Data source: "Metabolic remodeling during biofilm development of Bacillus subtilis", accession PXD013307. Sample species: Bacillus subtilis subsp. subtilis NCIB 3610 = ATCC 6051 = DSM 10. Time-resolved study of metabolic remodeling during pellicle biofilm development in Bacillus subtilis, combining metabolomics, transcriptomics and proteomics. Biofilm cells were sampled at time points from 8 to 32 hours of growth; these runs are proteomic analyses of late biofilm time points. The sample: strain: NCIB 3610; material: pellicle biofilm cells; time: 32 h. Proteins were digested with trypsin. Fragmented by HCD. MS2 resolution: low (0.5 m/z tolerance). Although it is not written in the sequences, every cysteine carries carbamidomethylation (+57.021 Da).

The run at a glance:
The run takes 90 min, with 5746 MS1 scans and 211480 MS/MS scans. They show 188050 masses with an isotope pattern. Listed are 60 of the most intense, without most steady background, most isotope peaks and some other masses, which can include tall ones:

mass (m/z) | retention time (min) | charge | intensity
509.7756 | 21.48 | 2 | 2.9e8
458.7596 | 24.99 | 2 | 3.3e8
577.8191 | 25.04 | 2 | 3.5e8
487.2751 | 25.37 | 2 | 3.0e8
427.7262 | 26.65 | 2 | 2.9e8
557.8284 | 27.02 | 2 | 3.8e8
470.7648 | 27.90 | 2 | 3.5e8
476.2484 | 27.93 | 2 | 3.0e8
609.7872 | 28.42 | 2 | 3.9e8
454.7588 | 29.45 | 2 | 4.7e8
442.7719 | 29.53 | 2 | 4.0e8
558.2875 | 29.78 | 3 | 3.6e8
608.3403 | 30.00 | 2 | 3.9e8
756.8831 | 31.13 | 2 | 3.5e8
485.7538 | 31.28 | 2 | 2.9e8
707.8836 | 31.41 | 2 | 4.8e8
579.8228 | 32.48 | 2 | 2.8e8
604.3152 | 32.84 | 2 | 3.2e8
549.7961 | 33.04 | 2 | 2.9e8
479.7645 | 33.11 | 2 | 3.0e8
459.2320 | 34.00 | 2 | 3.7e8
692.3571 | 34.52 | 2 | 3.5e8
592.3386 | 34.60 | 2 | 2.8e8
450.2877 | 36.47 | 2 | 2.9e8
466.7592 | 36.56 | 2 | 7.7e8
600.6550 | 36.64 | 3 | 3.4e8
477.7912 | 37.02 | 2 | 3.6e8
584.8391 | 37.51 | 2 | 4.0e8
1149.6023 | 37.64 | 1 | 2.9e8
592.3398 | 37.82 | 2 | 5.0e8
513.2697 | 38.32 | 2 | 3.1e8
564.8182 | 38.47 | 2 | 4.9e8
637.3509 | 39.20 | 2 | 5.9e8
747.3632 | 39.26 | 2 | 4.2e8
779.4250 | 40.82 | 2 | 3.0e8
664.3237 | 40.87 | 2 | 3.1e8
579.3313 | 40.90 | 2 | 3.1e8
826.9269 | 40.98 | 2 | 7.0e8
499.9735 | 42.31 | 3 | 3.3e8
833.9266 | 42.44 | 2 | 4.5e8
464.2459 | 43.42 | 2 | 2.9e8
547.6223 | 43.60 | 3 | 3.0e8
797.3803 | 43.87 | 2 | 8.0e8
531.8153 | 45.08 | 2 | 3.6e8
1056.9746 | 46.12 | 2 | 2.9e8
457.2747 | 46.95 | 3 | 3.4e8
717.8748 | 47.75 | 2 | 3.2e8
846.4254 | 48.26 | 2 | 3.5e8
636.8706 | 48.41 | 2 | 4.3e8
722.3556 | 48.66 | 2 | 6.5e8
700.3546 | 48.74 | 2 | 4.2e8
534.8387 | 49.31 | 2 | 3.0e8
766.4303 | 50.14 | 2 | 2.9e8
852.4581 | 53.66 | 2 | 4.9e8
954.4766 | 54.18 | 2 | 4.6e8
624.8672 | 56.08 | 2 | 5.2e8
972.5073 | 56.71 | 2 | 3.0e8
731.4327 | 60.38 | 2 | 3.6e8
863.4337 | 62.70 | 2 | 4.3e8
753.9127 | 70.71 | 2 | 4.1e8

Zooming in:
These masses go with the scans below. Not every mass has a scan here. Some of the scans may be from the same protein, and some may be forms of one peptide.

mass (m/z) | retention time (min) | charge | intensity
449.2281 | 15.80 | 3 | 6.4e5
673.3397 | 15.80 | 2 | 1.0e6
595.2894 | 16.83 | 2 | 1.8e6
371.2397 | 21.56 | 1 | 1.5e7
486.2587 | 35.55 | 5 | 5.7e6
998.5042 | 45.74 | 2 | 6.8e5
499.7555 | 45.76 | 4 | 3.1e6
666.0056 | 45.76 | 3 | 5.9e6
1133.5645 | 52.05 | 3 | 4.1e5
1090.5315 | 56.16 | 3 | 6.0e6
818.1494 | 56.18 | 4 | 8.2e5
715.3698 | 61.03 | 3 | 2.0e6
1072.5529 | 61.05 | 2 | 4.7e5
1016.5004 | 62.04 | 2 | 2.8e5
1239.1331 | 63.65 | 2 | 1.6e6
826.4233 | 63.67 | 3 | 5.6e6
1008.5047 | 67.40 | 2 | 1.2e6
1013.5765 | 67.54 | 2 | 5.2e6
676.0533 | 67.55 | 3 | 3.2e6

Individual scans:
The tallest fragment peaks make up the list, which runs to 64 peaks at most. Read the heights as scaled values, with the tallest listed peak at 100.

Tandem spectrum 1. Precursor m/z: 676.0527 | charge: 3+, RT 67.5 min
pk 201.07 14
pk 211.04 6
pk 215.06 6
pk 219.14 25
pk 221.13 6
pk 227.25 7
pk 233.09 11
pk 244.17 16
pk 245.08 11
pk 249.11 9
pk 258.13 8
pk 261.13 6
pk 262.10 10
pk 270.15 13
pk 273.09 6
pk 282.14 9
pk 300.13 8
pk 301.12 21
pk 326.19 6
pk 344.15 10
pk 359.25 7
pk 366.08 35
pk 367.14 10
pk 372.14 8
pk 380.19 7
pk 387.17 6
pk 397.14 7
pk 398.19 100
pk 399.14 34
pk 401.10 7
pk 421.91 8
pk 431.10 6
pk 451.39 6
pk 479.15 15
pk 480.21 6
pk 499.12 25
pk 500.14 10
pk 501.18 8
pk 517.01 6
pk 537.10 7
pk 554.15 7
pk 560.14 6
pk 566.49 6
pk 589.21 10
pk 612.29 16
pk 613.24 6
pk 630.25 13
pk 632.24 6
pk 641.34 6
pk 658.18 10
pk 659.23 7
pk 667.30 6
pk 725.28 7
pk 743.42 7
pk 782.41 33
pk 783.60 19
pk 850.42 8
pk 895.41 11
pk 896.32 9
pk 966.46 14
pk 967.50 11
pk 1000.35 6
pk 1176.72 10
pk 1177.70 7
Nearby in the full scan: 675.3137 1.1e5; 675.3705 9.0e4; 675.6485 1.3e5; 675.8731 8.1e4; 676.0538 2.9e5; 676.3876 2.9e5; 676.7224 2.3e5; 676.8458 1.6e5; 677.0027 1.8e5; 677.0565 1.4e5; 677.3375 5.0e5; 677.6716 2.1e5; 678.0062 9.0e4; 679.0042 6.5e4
Proposed peptide: SMFIVSANPLALGLLTPPGK
Est. probability: 99%
Source protein: Probable glycine dehydrogenase (decarboxylating) subunit 1 (gcvPA, P54376)
Fragment annotation:
y3: 301.12
y4: 398.19
y5: 499.12
y6: 612.29
y8: 782.41
y9: 895.41
y10: 966.46
y12: 1176.72
y12(2+): 589.21
b2: 219.14
b3: 366.08
b4: 479.15
b8: 850.42
y4-H2O: 380.19
b2-H2O: 201.07
b5-H2O: 560.14
b3+i: 367.14
y4+i: 399.14
b4+i: 480.21
y5+i: 500.14
y6+i: 613.24
y8+i: 783.60
y10+i: 967.50
y12+i: 1177.70

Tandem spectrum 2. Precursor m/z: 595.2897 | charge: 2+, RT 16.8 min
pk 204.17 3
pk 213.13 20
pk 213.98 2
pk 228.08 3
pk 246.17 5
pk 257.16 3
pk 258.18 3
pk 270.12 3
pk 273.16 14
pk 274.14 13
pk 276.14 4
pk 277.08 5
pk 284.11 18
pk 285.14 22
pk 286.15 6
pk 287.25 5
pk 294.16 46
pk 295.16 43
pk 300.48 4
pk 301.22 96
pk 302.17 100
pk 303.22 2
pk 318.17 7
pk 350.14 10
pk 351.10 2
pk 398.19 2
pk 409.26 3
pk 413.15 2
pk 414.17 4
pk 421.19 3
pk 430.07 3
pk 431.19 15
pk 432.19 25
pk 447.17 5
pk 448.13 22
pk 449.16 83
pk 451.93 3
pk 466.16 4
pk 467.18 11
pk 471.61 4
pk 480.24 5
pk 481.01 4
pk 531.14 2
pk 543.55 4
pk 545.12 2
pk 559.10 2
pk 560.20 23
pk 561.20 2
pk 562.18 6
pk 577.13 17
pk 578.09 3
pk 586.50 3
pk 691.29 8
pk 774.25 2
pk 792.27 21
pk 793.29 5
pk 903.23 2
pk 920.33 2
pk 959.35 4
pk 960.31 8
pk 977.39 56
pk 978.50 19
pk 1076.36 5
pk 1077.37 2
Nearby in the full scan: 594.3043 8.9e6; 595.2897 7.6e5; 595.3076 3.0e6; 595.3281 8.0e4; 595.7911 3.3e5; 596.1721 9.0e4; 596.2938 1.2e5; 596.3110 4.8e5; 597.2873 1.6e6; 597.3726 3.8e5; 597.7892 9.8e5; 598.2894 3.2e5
Proposed peptide: LVGQTEDENGK
Est. probability: 99%
Source protein: Probable glycine dehydrogenase (decarboxylating) subunit 1 (gcvPA, P54376)
Fragment annotation:
y2: 204.17
y3: 318.17
y4: 447.17
y5: 562.18
y6: 691.29
y7: 792.27
y8: 920.33
y9: 977.39
y10: 1076.36
b2: 213.13
b3: 270.12
b4: 398.19
y4-NH3: 430.07
y5-NH3: 545.12
y7-H2O: 774.25
y9-H2O: 959.35
y9-NH3: 960.31
y7+i: 793.29
y9+i: 978.50
y10+i: 1077.37

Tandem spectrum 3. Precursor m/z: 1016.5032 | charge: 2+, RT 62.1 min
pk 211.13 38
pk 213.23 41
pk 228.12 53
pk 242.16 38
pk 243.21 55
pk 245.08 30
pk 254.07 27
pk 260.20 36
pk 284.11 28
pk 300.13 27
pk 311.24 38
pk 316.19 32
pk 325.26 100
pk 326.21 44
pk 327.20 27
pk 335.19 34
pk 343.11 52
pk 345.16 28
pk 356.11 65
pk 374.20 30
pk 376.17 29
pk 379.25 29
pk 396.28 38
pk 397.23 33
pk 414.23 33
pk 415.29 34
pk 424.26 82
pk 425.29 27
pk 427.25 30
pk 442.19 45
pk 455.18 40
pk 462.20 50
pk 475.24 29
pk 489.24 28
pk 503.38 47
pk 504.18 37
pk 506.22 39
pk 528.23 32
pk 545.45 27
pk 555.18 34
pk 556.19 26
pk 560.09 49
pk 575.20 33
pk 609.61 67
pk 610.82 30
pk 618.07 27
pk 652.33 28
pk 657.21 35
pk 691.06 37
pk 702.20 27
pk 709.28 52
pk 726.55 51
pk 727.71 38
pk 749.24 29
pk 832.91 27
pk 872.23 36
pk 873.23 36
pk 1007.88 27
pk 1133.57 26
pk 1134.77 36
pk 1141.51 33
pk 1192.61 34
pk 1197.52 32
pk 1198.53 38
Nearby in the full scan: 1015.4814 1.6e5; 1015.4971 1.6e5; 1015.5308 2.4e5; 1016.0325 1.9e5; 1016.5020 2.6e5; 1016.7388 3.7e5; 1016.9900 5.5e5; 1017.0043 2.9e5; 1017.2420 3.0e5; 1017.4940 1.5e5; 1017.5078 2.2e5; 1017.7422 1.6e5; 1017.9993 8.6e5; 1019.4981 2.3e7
Proposed peptide: AGLTVMFDGPM[+15.9949]FNEFVIK
Est. probability: 90%
Source protein: Probable glycine dehydrogenase (decarboxylating) subunit 1 (gcvPA, P54376)
Fragment annotation:
y2: 260.20
y4: 506.22
y6: 749.24
y10: 1197.52
b3: 242.16
b4: 343.11
b5: 442.19
y4-NH3: 489.24
b5-H2O: 424.26
b6-H2O: 555.18
b7-H2O: 702.20
b5-H2O+i: 425.29

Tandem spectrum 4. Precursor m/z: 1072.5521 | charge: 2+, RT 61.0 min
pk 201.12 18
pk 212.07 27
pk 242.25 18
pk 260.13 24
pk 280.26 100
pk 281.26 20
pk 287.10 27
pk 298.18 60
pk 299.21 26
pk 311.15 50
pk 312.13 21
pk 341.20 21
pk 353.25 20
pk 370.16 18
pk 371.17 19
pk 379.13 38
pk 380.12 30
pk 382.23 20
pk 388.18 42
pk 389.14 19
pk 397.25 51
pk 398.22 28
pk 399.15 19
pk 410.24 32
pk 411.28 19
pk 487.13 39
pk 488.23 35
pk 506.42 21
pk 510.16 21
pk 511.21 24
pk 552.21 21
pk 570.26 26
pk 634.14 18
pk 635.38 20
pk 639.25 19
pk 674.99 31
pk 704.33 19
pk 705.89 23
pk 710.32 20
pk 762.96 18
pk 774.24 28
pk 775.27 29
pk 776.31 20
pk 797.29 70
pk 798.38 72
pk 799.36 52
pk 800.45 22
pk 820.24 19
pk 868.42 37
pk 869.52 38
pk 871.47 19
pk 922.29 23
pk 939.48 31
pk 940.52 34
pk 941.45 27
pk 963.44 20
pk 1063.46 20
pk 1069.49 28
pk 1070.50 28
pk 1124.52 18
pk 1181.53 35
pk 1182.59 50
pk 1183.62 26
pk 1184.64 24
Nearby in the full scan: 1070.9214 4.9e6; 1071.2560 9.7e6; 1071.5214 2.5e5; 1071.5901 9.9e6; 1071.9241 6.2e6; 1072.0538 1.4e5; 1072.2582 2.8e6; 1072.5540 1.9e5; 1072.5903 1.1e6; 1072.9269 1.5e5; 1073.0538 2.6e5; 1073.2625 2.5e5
Proposed peptide: KAGLTVMFDGPMFNEFVIK
Est. probability: 90%
Source protein: Probable glycine dehydrogenase (decarboxylating) subunit 1 (gcvPA, P54376)
Fragment annotation:
y2: 260.13
y4: 506.42
y5: 635.38
y9: 1124.52
y10: 1181.53
b4: 370.16
b6: 570.26
b9: 963.44
y2-H2O: 242.25
y3-H2O: 341.20
b4-NH3: 353.25
b6-H2O: 552.21
precursor-H2O(2+): 1063.46

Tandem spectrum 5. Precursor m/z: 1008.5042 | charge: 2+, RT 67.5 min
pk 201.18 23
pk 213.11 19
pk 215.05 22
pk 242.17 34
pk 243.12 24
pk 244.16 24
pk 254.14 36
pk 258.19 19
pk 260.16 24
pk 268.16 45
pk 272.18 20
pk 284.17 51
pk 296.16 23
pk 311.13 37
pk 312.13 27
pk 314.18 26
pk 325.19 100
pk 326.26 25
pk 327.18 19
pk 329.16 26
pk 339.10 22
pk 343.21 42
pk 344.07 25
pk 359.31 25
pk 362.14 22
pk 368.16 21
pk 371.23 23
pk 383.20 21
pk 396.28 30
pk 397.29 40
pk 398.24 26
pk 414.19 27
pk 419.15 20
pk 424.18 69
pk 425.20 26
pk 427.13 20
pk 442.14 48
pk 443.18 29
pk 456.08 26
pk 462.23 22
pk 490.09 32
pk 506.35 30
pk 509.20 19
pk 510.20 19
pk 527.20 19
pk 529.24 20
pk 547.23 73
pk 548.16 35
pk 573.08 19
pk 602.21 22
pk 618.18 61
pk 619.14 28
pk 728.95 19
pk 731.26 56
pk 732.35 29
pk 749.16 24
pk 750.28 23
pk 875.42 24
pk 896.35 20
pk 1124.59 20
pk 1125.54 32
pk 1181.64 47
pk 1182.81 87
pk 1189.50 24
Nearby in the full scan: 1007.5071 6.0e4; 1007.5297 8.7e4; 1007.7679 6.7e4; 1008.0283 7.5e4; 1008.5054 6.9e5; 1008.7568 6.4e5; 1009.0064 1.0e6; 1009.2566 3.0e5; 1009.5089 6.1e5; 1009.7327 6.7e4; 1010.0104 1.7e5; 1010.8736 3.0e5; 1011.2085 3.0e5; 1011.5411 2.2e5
Relative to scan 3, the neutral mass is about 16.00 Da lighter. Shared peaks include scan 3's b3, b4, b5, y2 and y4. Shifted by that mass: that scan's y10 to 1181.64.
Proposed peptide: AGLTVMFDGPMFNEFVIK
Est. probability: 99%
Source protein: Probable glycine dehydrogenase (decarboxylating) subunit 1 (gcvPA, P54376)
Fragment annotation:
y2: 260.16
y3: 359.31
y4: 506.35
y7: 896.35
y9: 1124.59
y10: 1181.64
b3: 242.17
b4: 343.21
b5: 442.14
b4-H2O: 325.19
b5-H2O: 424.18
b5-H2O+i: 425.20

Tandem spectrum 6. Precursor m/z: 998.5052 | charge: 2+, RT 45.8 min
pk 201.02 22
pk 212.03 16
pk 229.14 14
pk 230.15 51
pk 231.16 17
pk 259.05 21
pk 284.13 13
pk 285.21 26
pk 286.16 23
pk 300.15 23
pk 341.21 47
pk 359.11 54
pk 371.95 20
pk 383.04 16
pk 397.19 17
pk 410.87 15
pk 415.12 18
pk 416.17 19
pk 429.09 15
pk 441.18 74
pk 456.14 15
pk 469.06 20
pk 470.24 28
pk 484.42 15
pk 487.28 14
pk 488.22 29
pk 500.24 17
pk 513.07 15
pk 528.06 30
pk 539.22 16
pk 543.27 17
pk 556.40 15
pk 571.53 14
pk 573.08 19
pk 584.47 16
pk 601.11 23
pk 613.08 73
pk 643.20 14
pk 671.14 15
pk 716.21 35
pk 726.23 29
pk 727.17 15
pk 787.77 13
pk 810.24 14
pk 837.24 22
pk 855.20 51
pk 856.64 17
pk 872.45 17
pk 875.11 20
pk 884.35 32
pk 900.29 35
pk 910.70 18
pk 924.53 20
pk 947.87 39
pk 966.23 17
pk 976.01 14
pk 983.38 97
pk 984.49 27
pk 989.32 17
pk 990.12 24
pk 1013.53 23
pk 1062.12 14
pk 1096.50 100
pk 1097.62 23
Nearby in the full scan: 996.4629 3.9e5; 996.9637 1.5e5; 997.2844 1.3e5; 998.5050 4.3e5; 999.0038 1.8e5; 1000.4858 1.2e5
Proposed peptide: TKEEIDALIQELGDRHE
Est. probability: 99%
Source protein: Probable glycine dehydrogenase (decarboxylating) subunit 1 (gcvPA, P54376)
Fragment annotation:
y2: 285.21
y3: 441.18
y4: 556.40
y5: 613.08
y6: 726.23
y7: 855.20
y8: 983.38
y9: 1096.50
y15(2+): 884.35
y16(2+): 947.87
b2: 230.15
b3: 359.11
b4: 488.22
b5: 601.11
b6: 716.21
b8: 900.29
b9: 1013.53
y4-NH3: 539.22
y7-H2O: 837.24
b2-H2O: 212.03
b3-H2O: 341.21
b4-H2O: 470.24
precursor-H2O(2+): 989.32
y6+i: 727.17
y8+i: 984.49
y9+i: 1097.62

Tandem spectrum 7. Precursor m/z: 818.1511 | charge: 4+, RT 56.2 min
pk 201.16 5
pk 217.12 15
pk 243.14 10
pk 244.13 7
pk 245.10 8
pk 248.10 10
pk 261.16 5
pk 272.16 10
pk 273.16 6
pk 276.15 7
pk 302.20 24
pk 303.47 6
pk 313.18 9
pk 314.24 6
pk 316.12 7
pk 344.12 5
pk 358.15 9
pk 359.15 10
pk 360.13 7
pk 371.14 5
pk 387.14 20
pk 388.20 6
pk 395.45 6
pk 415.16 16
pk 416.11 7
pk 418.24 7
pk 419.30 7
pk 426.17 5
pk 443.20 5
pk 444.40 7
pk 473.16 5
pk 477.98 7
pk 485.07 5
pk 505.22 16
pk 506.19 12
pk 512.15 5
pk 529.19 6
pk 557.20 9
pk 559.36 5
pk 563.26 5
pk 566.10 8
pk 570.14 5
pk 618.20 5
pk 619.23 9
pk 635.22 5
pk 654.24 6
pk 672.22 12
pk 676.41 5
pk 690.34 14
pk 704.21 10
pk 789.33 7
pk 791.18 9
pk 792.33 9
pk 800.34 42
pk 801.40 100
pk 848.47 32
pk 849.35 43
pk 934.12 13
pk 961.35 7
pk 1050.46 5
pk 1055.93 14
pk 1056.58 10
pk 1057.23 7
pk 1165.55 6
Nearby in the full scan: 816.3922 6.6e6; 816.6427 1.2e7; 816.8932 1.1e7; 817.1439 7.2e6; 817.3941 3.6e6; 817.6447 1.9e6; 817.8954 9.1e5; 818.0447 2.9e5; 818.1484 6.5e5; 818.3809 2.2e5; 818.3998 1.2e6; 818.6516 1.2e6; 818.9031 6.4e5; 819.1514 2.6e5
Proposed peptide: FQSDIVVGDAQPFGIPSAYGGPHCGFFAVTK
Est. probability: 90%
Source protein: Probable glycine dehydrogenase (decarboxylating) subunit 1 (gcvPA, P54376)
Fragment annotation:
y4: 418.24
y15(2+): 800.34
y16(2+): 848.47
y16(3+): 566.10
y20(2+): 1055.93
y20(3+): 704.21
b2: 276.15
b6: 690.34
b7: 789.33
b9: 961.35
y2 or a2: 248.10

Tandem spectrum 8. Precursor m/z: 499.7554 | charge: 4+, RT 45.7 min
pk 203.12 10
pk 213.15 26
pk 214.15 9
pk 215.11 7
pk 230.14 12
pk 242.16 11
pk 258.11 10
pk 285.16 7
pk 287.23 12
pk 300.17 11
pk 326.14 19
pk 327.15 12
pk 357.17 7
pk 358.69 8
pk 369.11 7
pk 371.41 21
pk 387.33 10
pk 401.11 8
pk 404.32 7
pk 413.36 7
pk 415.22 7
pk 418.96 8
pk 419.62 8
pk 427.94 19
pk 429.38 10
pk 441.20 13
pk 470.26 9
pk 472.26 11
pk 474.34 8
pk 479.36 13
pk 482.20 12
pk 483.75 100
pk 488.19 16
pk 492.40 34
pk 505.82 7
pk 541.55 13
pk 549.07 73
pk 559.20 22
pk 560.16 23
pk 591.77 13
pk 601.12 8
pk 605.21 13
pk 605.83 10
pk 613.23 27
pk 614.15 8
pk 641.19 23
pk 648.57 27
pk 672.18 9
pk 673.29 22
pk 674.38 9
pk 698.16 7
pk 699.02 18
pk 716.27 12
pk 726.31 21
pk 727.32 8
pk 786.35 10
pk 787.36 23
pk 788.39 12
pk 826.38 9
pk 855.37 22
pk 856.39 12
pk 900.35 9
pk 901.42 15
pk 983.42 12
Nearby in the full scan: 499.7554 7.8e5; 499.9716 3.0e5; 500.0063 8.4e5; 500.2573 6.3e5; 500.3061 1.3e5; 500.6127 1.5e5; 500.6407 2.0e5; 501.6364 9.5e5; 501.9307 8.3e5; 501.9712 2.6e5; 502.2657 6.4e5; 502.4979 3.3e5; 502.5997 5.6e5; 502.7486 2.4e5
The same neutral mass as scan 6, in a different charge state and at about the same time. Recurring here: that scan's b6, b8, y2, y3, y5, y6, y7 and y8.
Proposed peptide: TKEEIDALIQELGDRHE
Est. probability: 99%
Source protein: Probable glycine dehydrogenase (decarboxylating) subunit 1 (gcvPA, P54376)
Fragment annotation:
y2: 285.16
y3: 441.20
y5: 613.23
y6: 726.31
y7: 855.37
y8: 983.42
y8(2+): 492.40
y9(2+): 549.07
y10(2+): 605.21
b2: 230.14
b4: 488.19
b6: 716.27
b6(2+): 358.69
b7: 787.36
b8: 900.35
y5+i: 614.15
y6+i: 727.32
b7+i: 788.39

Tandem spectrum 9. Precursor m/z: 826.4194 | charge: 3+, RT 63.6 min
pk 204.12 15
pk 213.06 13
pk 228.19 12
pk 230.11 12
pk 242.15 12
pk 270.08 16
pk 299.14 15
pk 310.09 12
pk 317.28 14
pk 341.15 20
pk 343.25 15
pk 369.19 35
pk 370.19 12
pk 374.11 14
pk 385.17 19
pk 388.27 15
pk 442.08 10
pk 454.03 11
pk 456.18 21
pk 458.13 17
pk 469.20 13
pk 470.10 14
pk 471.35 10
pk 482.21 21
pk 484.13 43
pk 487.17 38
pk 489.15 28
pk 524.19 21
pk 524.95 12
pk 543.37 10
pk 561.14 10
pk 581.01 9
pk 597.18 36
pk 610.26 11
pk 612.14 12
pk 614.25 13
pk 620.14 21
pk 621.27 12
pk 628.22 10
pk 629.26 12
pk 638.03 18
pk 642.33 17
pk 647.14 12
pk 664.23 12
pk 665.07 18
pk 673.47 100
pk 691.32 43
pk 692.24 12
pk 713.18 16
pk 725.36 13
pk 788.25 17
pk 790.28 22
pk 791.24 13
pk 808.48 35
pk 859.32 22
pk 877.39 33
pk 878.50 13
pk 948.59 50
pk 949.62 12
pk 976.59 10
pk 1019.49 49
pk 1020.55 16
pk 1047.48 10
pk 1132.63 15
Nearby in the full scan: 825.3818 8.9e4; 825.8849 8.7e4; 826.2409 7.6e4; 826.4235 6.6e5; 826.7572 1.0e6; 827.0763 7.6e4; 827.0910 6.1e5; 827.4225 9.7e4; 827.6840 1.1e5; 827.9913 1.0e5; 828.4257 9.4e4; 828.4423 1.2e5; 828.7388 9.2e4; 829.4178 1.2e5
Proposed peptide: ATSNICSNQALNALAASVAMTALGK
Est. probability: 99%
Source protein: Probable glycine dehydrogenase (decarboxylating) subunit 1 (gcvPA, P54376)
Fragment annotation:
y2: 204.12
y3: 317.28
y4: 388.27
y5: 489.15
y6: 620.14
y7: 691.32
y8: 790.28
y9: 877.39
y10: 948.59
y11: 1019.49
y12: 1132.63
b4: 374.11
b5: 487.17
b6: 647.14
b10: 1047.48
b12(2+): 638.03
b13(2+): 673.47
y3-H2O: 299.14
b5-H2O: 469.20
b5-NH3: 470.10
b13-H2O(2+): 664.23
y7+i: 692.24
y8+i: 791.24
y9+i: 878.50
y10+i: 949.62
y11+i: 1020.55

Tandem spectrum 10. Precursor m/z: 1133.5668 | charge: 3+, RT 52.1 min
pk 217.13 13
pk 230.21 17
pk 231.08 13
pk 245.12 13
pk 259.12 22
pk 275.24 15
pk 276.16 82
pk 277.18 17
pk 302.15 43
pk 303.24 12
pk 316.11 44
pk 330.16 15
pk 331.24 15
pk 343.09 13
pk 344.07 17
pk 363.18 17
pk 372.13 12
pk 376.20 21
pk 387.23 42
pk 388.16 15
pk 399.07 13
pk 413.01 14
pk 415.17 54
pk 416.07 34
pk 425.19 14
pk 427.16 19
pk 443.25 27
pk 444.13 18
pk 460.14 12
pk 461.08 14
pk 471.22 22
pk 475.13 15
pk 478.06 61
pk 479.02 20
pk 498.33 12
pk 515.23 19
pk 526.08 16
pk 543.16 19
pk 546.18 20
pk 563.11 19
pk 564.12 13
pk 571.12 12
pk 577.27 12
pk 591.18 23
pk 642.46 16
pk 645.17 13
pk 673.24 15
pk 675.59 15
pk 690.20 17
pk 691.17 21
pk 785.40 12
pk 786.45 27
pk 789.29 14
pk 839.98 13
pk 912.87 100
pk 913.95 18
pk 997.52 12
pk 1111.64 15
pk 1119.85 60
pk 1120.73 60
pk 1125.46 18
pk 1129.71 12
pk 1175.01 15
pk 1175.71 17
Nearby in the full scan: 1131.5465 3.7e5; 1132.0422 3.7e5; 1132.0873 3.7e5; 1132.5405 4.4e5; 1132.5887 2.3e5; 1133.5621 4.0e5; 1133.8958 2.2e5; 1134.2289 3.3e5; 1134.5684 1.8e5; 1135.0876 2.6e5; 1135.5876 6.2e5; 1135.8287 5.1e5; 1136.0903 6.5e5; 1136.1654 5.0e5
Proposed peptide: FQSDIVVGDAQPFGIPSAYGGPHCGFFAVTKK via the M+1 peak
Est. probability: 90%
Source protein: Probable glycine dehydrogenase (decarboxylating) subunit 1 (gcvPA, P54376)
Fragment annotation:
y2: 275.24
y3: 376.20
y4: 475.13
y5: 546.18
y17(2+): 912.87
y19(2+): 997.52
y21(2+): 1119.85
b2: 276.16
b3: 363.18
b4: 478.06
b5: 591.18
b6: 690.20
b7: 789.29
b4-H2O: 460.14
b4-NH3: 461.08
b6-NH3: 673.24
b4+i: 479.02

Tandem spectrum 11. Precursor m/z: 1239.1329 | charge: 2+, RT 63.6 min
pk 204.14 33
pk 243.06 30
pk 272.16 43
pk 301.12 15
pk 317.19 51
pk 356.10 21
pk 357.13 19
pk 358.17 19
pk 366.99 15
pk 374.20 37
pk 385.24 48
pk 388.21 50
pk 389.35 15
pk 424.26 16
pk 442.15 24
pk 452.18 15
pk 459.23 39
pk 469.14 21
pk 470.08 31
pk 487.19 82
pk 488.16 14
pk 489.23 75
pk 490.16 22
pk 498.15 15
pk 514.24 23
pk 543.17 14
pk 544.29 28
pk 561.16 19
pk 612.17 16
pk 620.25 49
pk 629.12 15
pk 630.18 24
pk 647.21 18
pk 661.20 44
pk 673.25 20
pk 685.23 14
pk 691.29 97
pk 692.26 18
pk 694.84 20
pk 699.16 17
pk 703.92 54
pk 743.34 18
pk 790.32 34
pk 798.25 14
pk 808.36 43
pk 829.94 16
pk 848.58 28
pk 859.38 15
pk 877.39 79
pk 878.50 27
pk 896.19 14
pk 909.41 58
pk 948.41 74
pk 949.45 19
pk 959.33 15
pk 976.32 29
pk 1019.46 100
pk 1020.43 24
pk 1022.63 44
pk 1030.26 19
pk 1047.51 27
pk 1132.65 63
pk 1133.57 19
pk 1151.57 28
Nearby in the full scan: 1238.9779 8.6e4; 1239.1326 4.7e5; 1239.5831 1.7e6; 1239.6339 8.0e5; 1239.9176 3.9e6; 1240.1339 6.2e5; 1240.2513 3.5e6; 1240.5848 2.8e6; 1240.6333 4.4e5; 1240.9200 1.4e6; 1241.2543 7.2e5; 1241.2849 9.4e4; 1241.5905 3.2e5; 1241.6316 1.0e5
The same neutral mass as scan 9, at another charge and at about the same time. Shared peaks include scan 9's y5, y6, y7, y8, y9, y10, y11 and y12.
Proposed peptide: ATSNICSNQALNALAASVAMTALGK
Est. probability: 99%
Source protein: Probable glycine dehydrogenase (decarboxylating) subunit 1 (gcvPA, P54376)
Fragment annotation:
y2: 204.14
y3: 317.19
y4: 388.21
y5: 489.23
y6: 620.25
y7: 691.29
y8: 790.32
y9: 877.39
y10: 948.41
y11: 1019.46
y12: 1132.65
b4: 374.20
b5: 487.19
b6: 647.21
b9: 976.32
b10: 1047.51
y9-H2O: 859.38
b4-H2O: 356.10
b5-H2O: 469.14
b5-NH3: 470.08
b6-H2O: 629.12
b6-NH3: 630.18
b9-NH3: 959.33
b10-NH3: 1030.26
a5: 459.23
y4+i: 389.35
b5+i: 488.16
y5+i: 490.16
y7+i: 692.26
y9+i: 878.50
y10+i: 949.45
y11+i: 1020.43
y12+i: 1133.57

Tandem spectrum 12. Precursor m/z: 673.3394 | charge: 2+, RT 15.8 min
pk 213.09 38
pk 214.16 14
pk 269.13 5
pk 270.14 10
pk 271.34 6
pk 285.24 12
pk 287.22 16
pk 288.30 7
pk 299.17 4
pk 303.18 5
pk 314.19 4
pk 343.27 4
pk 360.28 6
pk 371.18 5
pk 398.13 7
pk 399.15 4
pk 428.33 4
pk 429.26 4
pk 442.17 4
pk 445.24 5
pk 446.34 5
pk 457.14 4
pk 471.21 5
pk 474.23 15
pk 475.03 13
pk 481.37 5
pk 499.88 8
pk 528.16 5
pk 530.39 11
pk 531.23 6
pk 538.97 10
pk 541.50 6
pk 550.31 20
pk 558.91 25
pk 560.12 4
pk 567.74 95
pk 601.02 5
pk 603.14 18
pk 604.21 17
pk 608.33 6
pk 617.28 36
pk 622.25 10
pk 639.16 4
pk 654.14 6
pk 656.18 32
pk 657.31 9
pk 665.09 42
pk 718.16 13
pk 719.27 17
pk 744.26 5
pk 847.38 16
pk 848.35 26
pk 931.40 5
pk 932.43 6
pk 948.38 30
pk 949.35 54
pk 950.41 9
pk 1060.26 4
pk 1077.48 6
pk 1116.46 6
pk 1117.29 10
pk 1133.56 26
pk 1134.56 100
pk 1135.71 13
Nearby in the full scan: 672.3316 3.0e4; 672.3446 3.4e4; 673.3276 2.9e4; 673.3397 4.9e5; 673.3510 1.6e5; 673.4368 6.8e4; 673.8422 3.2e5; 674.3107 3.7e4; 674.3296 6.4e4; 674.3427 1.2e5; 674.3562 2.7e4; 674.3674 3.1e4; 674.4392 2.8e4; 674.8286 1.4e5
Against scan 2, the neutral mass is about 156.10 Da heavier. The peaks in common include that scan's b2, b3 and b4. Shifted by that mass: that scan's y2 to 360.28 (y3 here), y3 to 474.23 (y4 here), y4 to 603.14 (y5 here), y5 to 718.16 (y6 here), y6 to 847.38 (y7 here).
Proposed peptide: LVGQTEDENGKR
Est. probability: 99%
Source protein: Probable glycine dehydrogenase (decarboxylating) subunit 1 (gcvPA, P54376)
Fragment annotation:
y2: 303.18
y3: 360.28
y4: 474.23
y5: 603.14
y6: 718.16
y7: 847.38
y8: 948.38
y9(2+): 538.97
y10: 1133.56
y10(2+): 567.74
y11(2+): 617.28
b2: 213.09
b3: 270.14
b4: 398.13
y2-H2O: 285.24
y4-NH3: 457.14
y8-NH3: 931.40
y10-NH3: 1116.46
b5-H2O: 481.37
a5: 471.21
precursor-NH3(2+): 665.09

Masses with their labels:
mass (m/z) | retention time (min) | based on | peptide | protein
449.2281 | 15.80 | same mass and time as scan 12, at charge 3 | LVGQTEDENGKR | gcvPA
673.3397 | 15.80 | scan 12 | LVGQTEDENGKR | gcvPA
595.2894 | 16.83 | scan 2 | LVGQTEDENGK | gcvPA
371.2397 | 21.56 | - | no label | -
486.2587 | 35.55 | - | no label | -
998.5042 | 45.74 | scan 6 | TKEEIDALIQELGDRHE | gcvPA
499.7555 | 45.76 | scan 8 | TKEEIDALIQELGDRHE | gcvPA
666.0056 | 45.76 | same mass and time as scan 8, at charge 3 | TKEEIDALIQELGDRHE | gcvPA
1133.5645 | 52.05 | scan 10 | FQSDIVVGDAQPFGIPSAYGGPHCGFFAVTKK via the M+1 peak | gcvPA
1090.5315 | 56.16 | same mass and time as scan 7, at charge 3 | FQSDIVVGDAQPFGIPSAYGGPHCGFFAVTK | gcvPA
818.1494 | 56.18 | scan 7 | FQSDIVVGDAQPFGIPSAYGGPHCGFFAVTK | gcvPA
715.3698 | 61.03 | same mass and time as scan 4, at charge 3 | KAGLTVMFDGPMFNEFVIK | gcvPA
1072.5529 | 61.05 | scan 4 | KAGLTVMFDGPMFNEFVIK | gcvPA
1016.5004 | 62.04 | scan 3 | AGLTVMFDGPM[+15.9949]FNEFVIK | gcvPA
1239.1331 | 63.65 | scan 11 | ATSNICSNQALNALAASVAMTALGK | gcvPA
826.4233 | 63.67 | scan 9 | ATSNICSNQALNALAASVAMTALGK | gcvPA
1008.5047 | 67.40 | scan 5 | AGLTVMFDGPMFNEFVIK | gcvPA
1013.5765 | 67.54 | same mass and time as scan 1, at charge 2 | SMFIVSANPLALGLLTPPGK | gcvPA
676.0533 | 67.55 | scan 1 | SMFIVSANPLALGLLTPPGK | gcvPA

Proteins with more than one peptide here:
- Scans 1, 2, 3, 4, 5, 6, 7, 8, 9, 10, 11 and 12: 9 peptides of Probable glycine dehydrogenase (decarboxylating) subunit 1 (gcvPA, P54376). These scans cover residues 235-286, 295-306, 324-348, 371-389 and 432-448 of its 448 residues.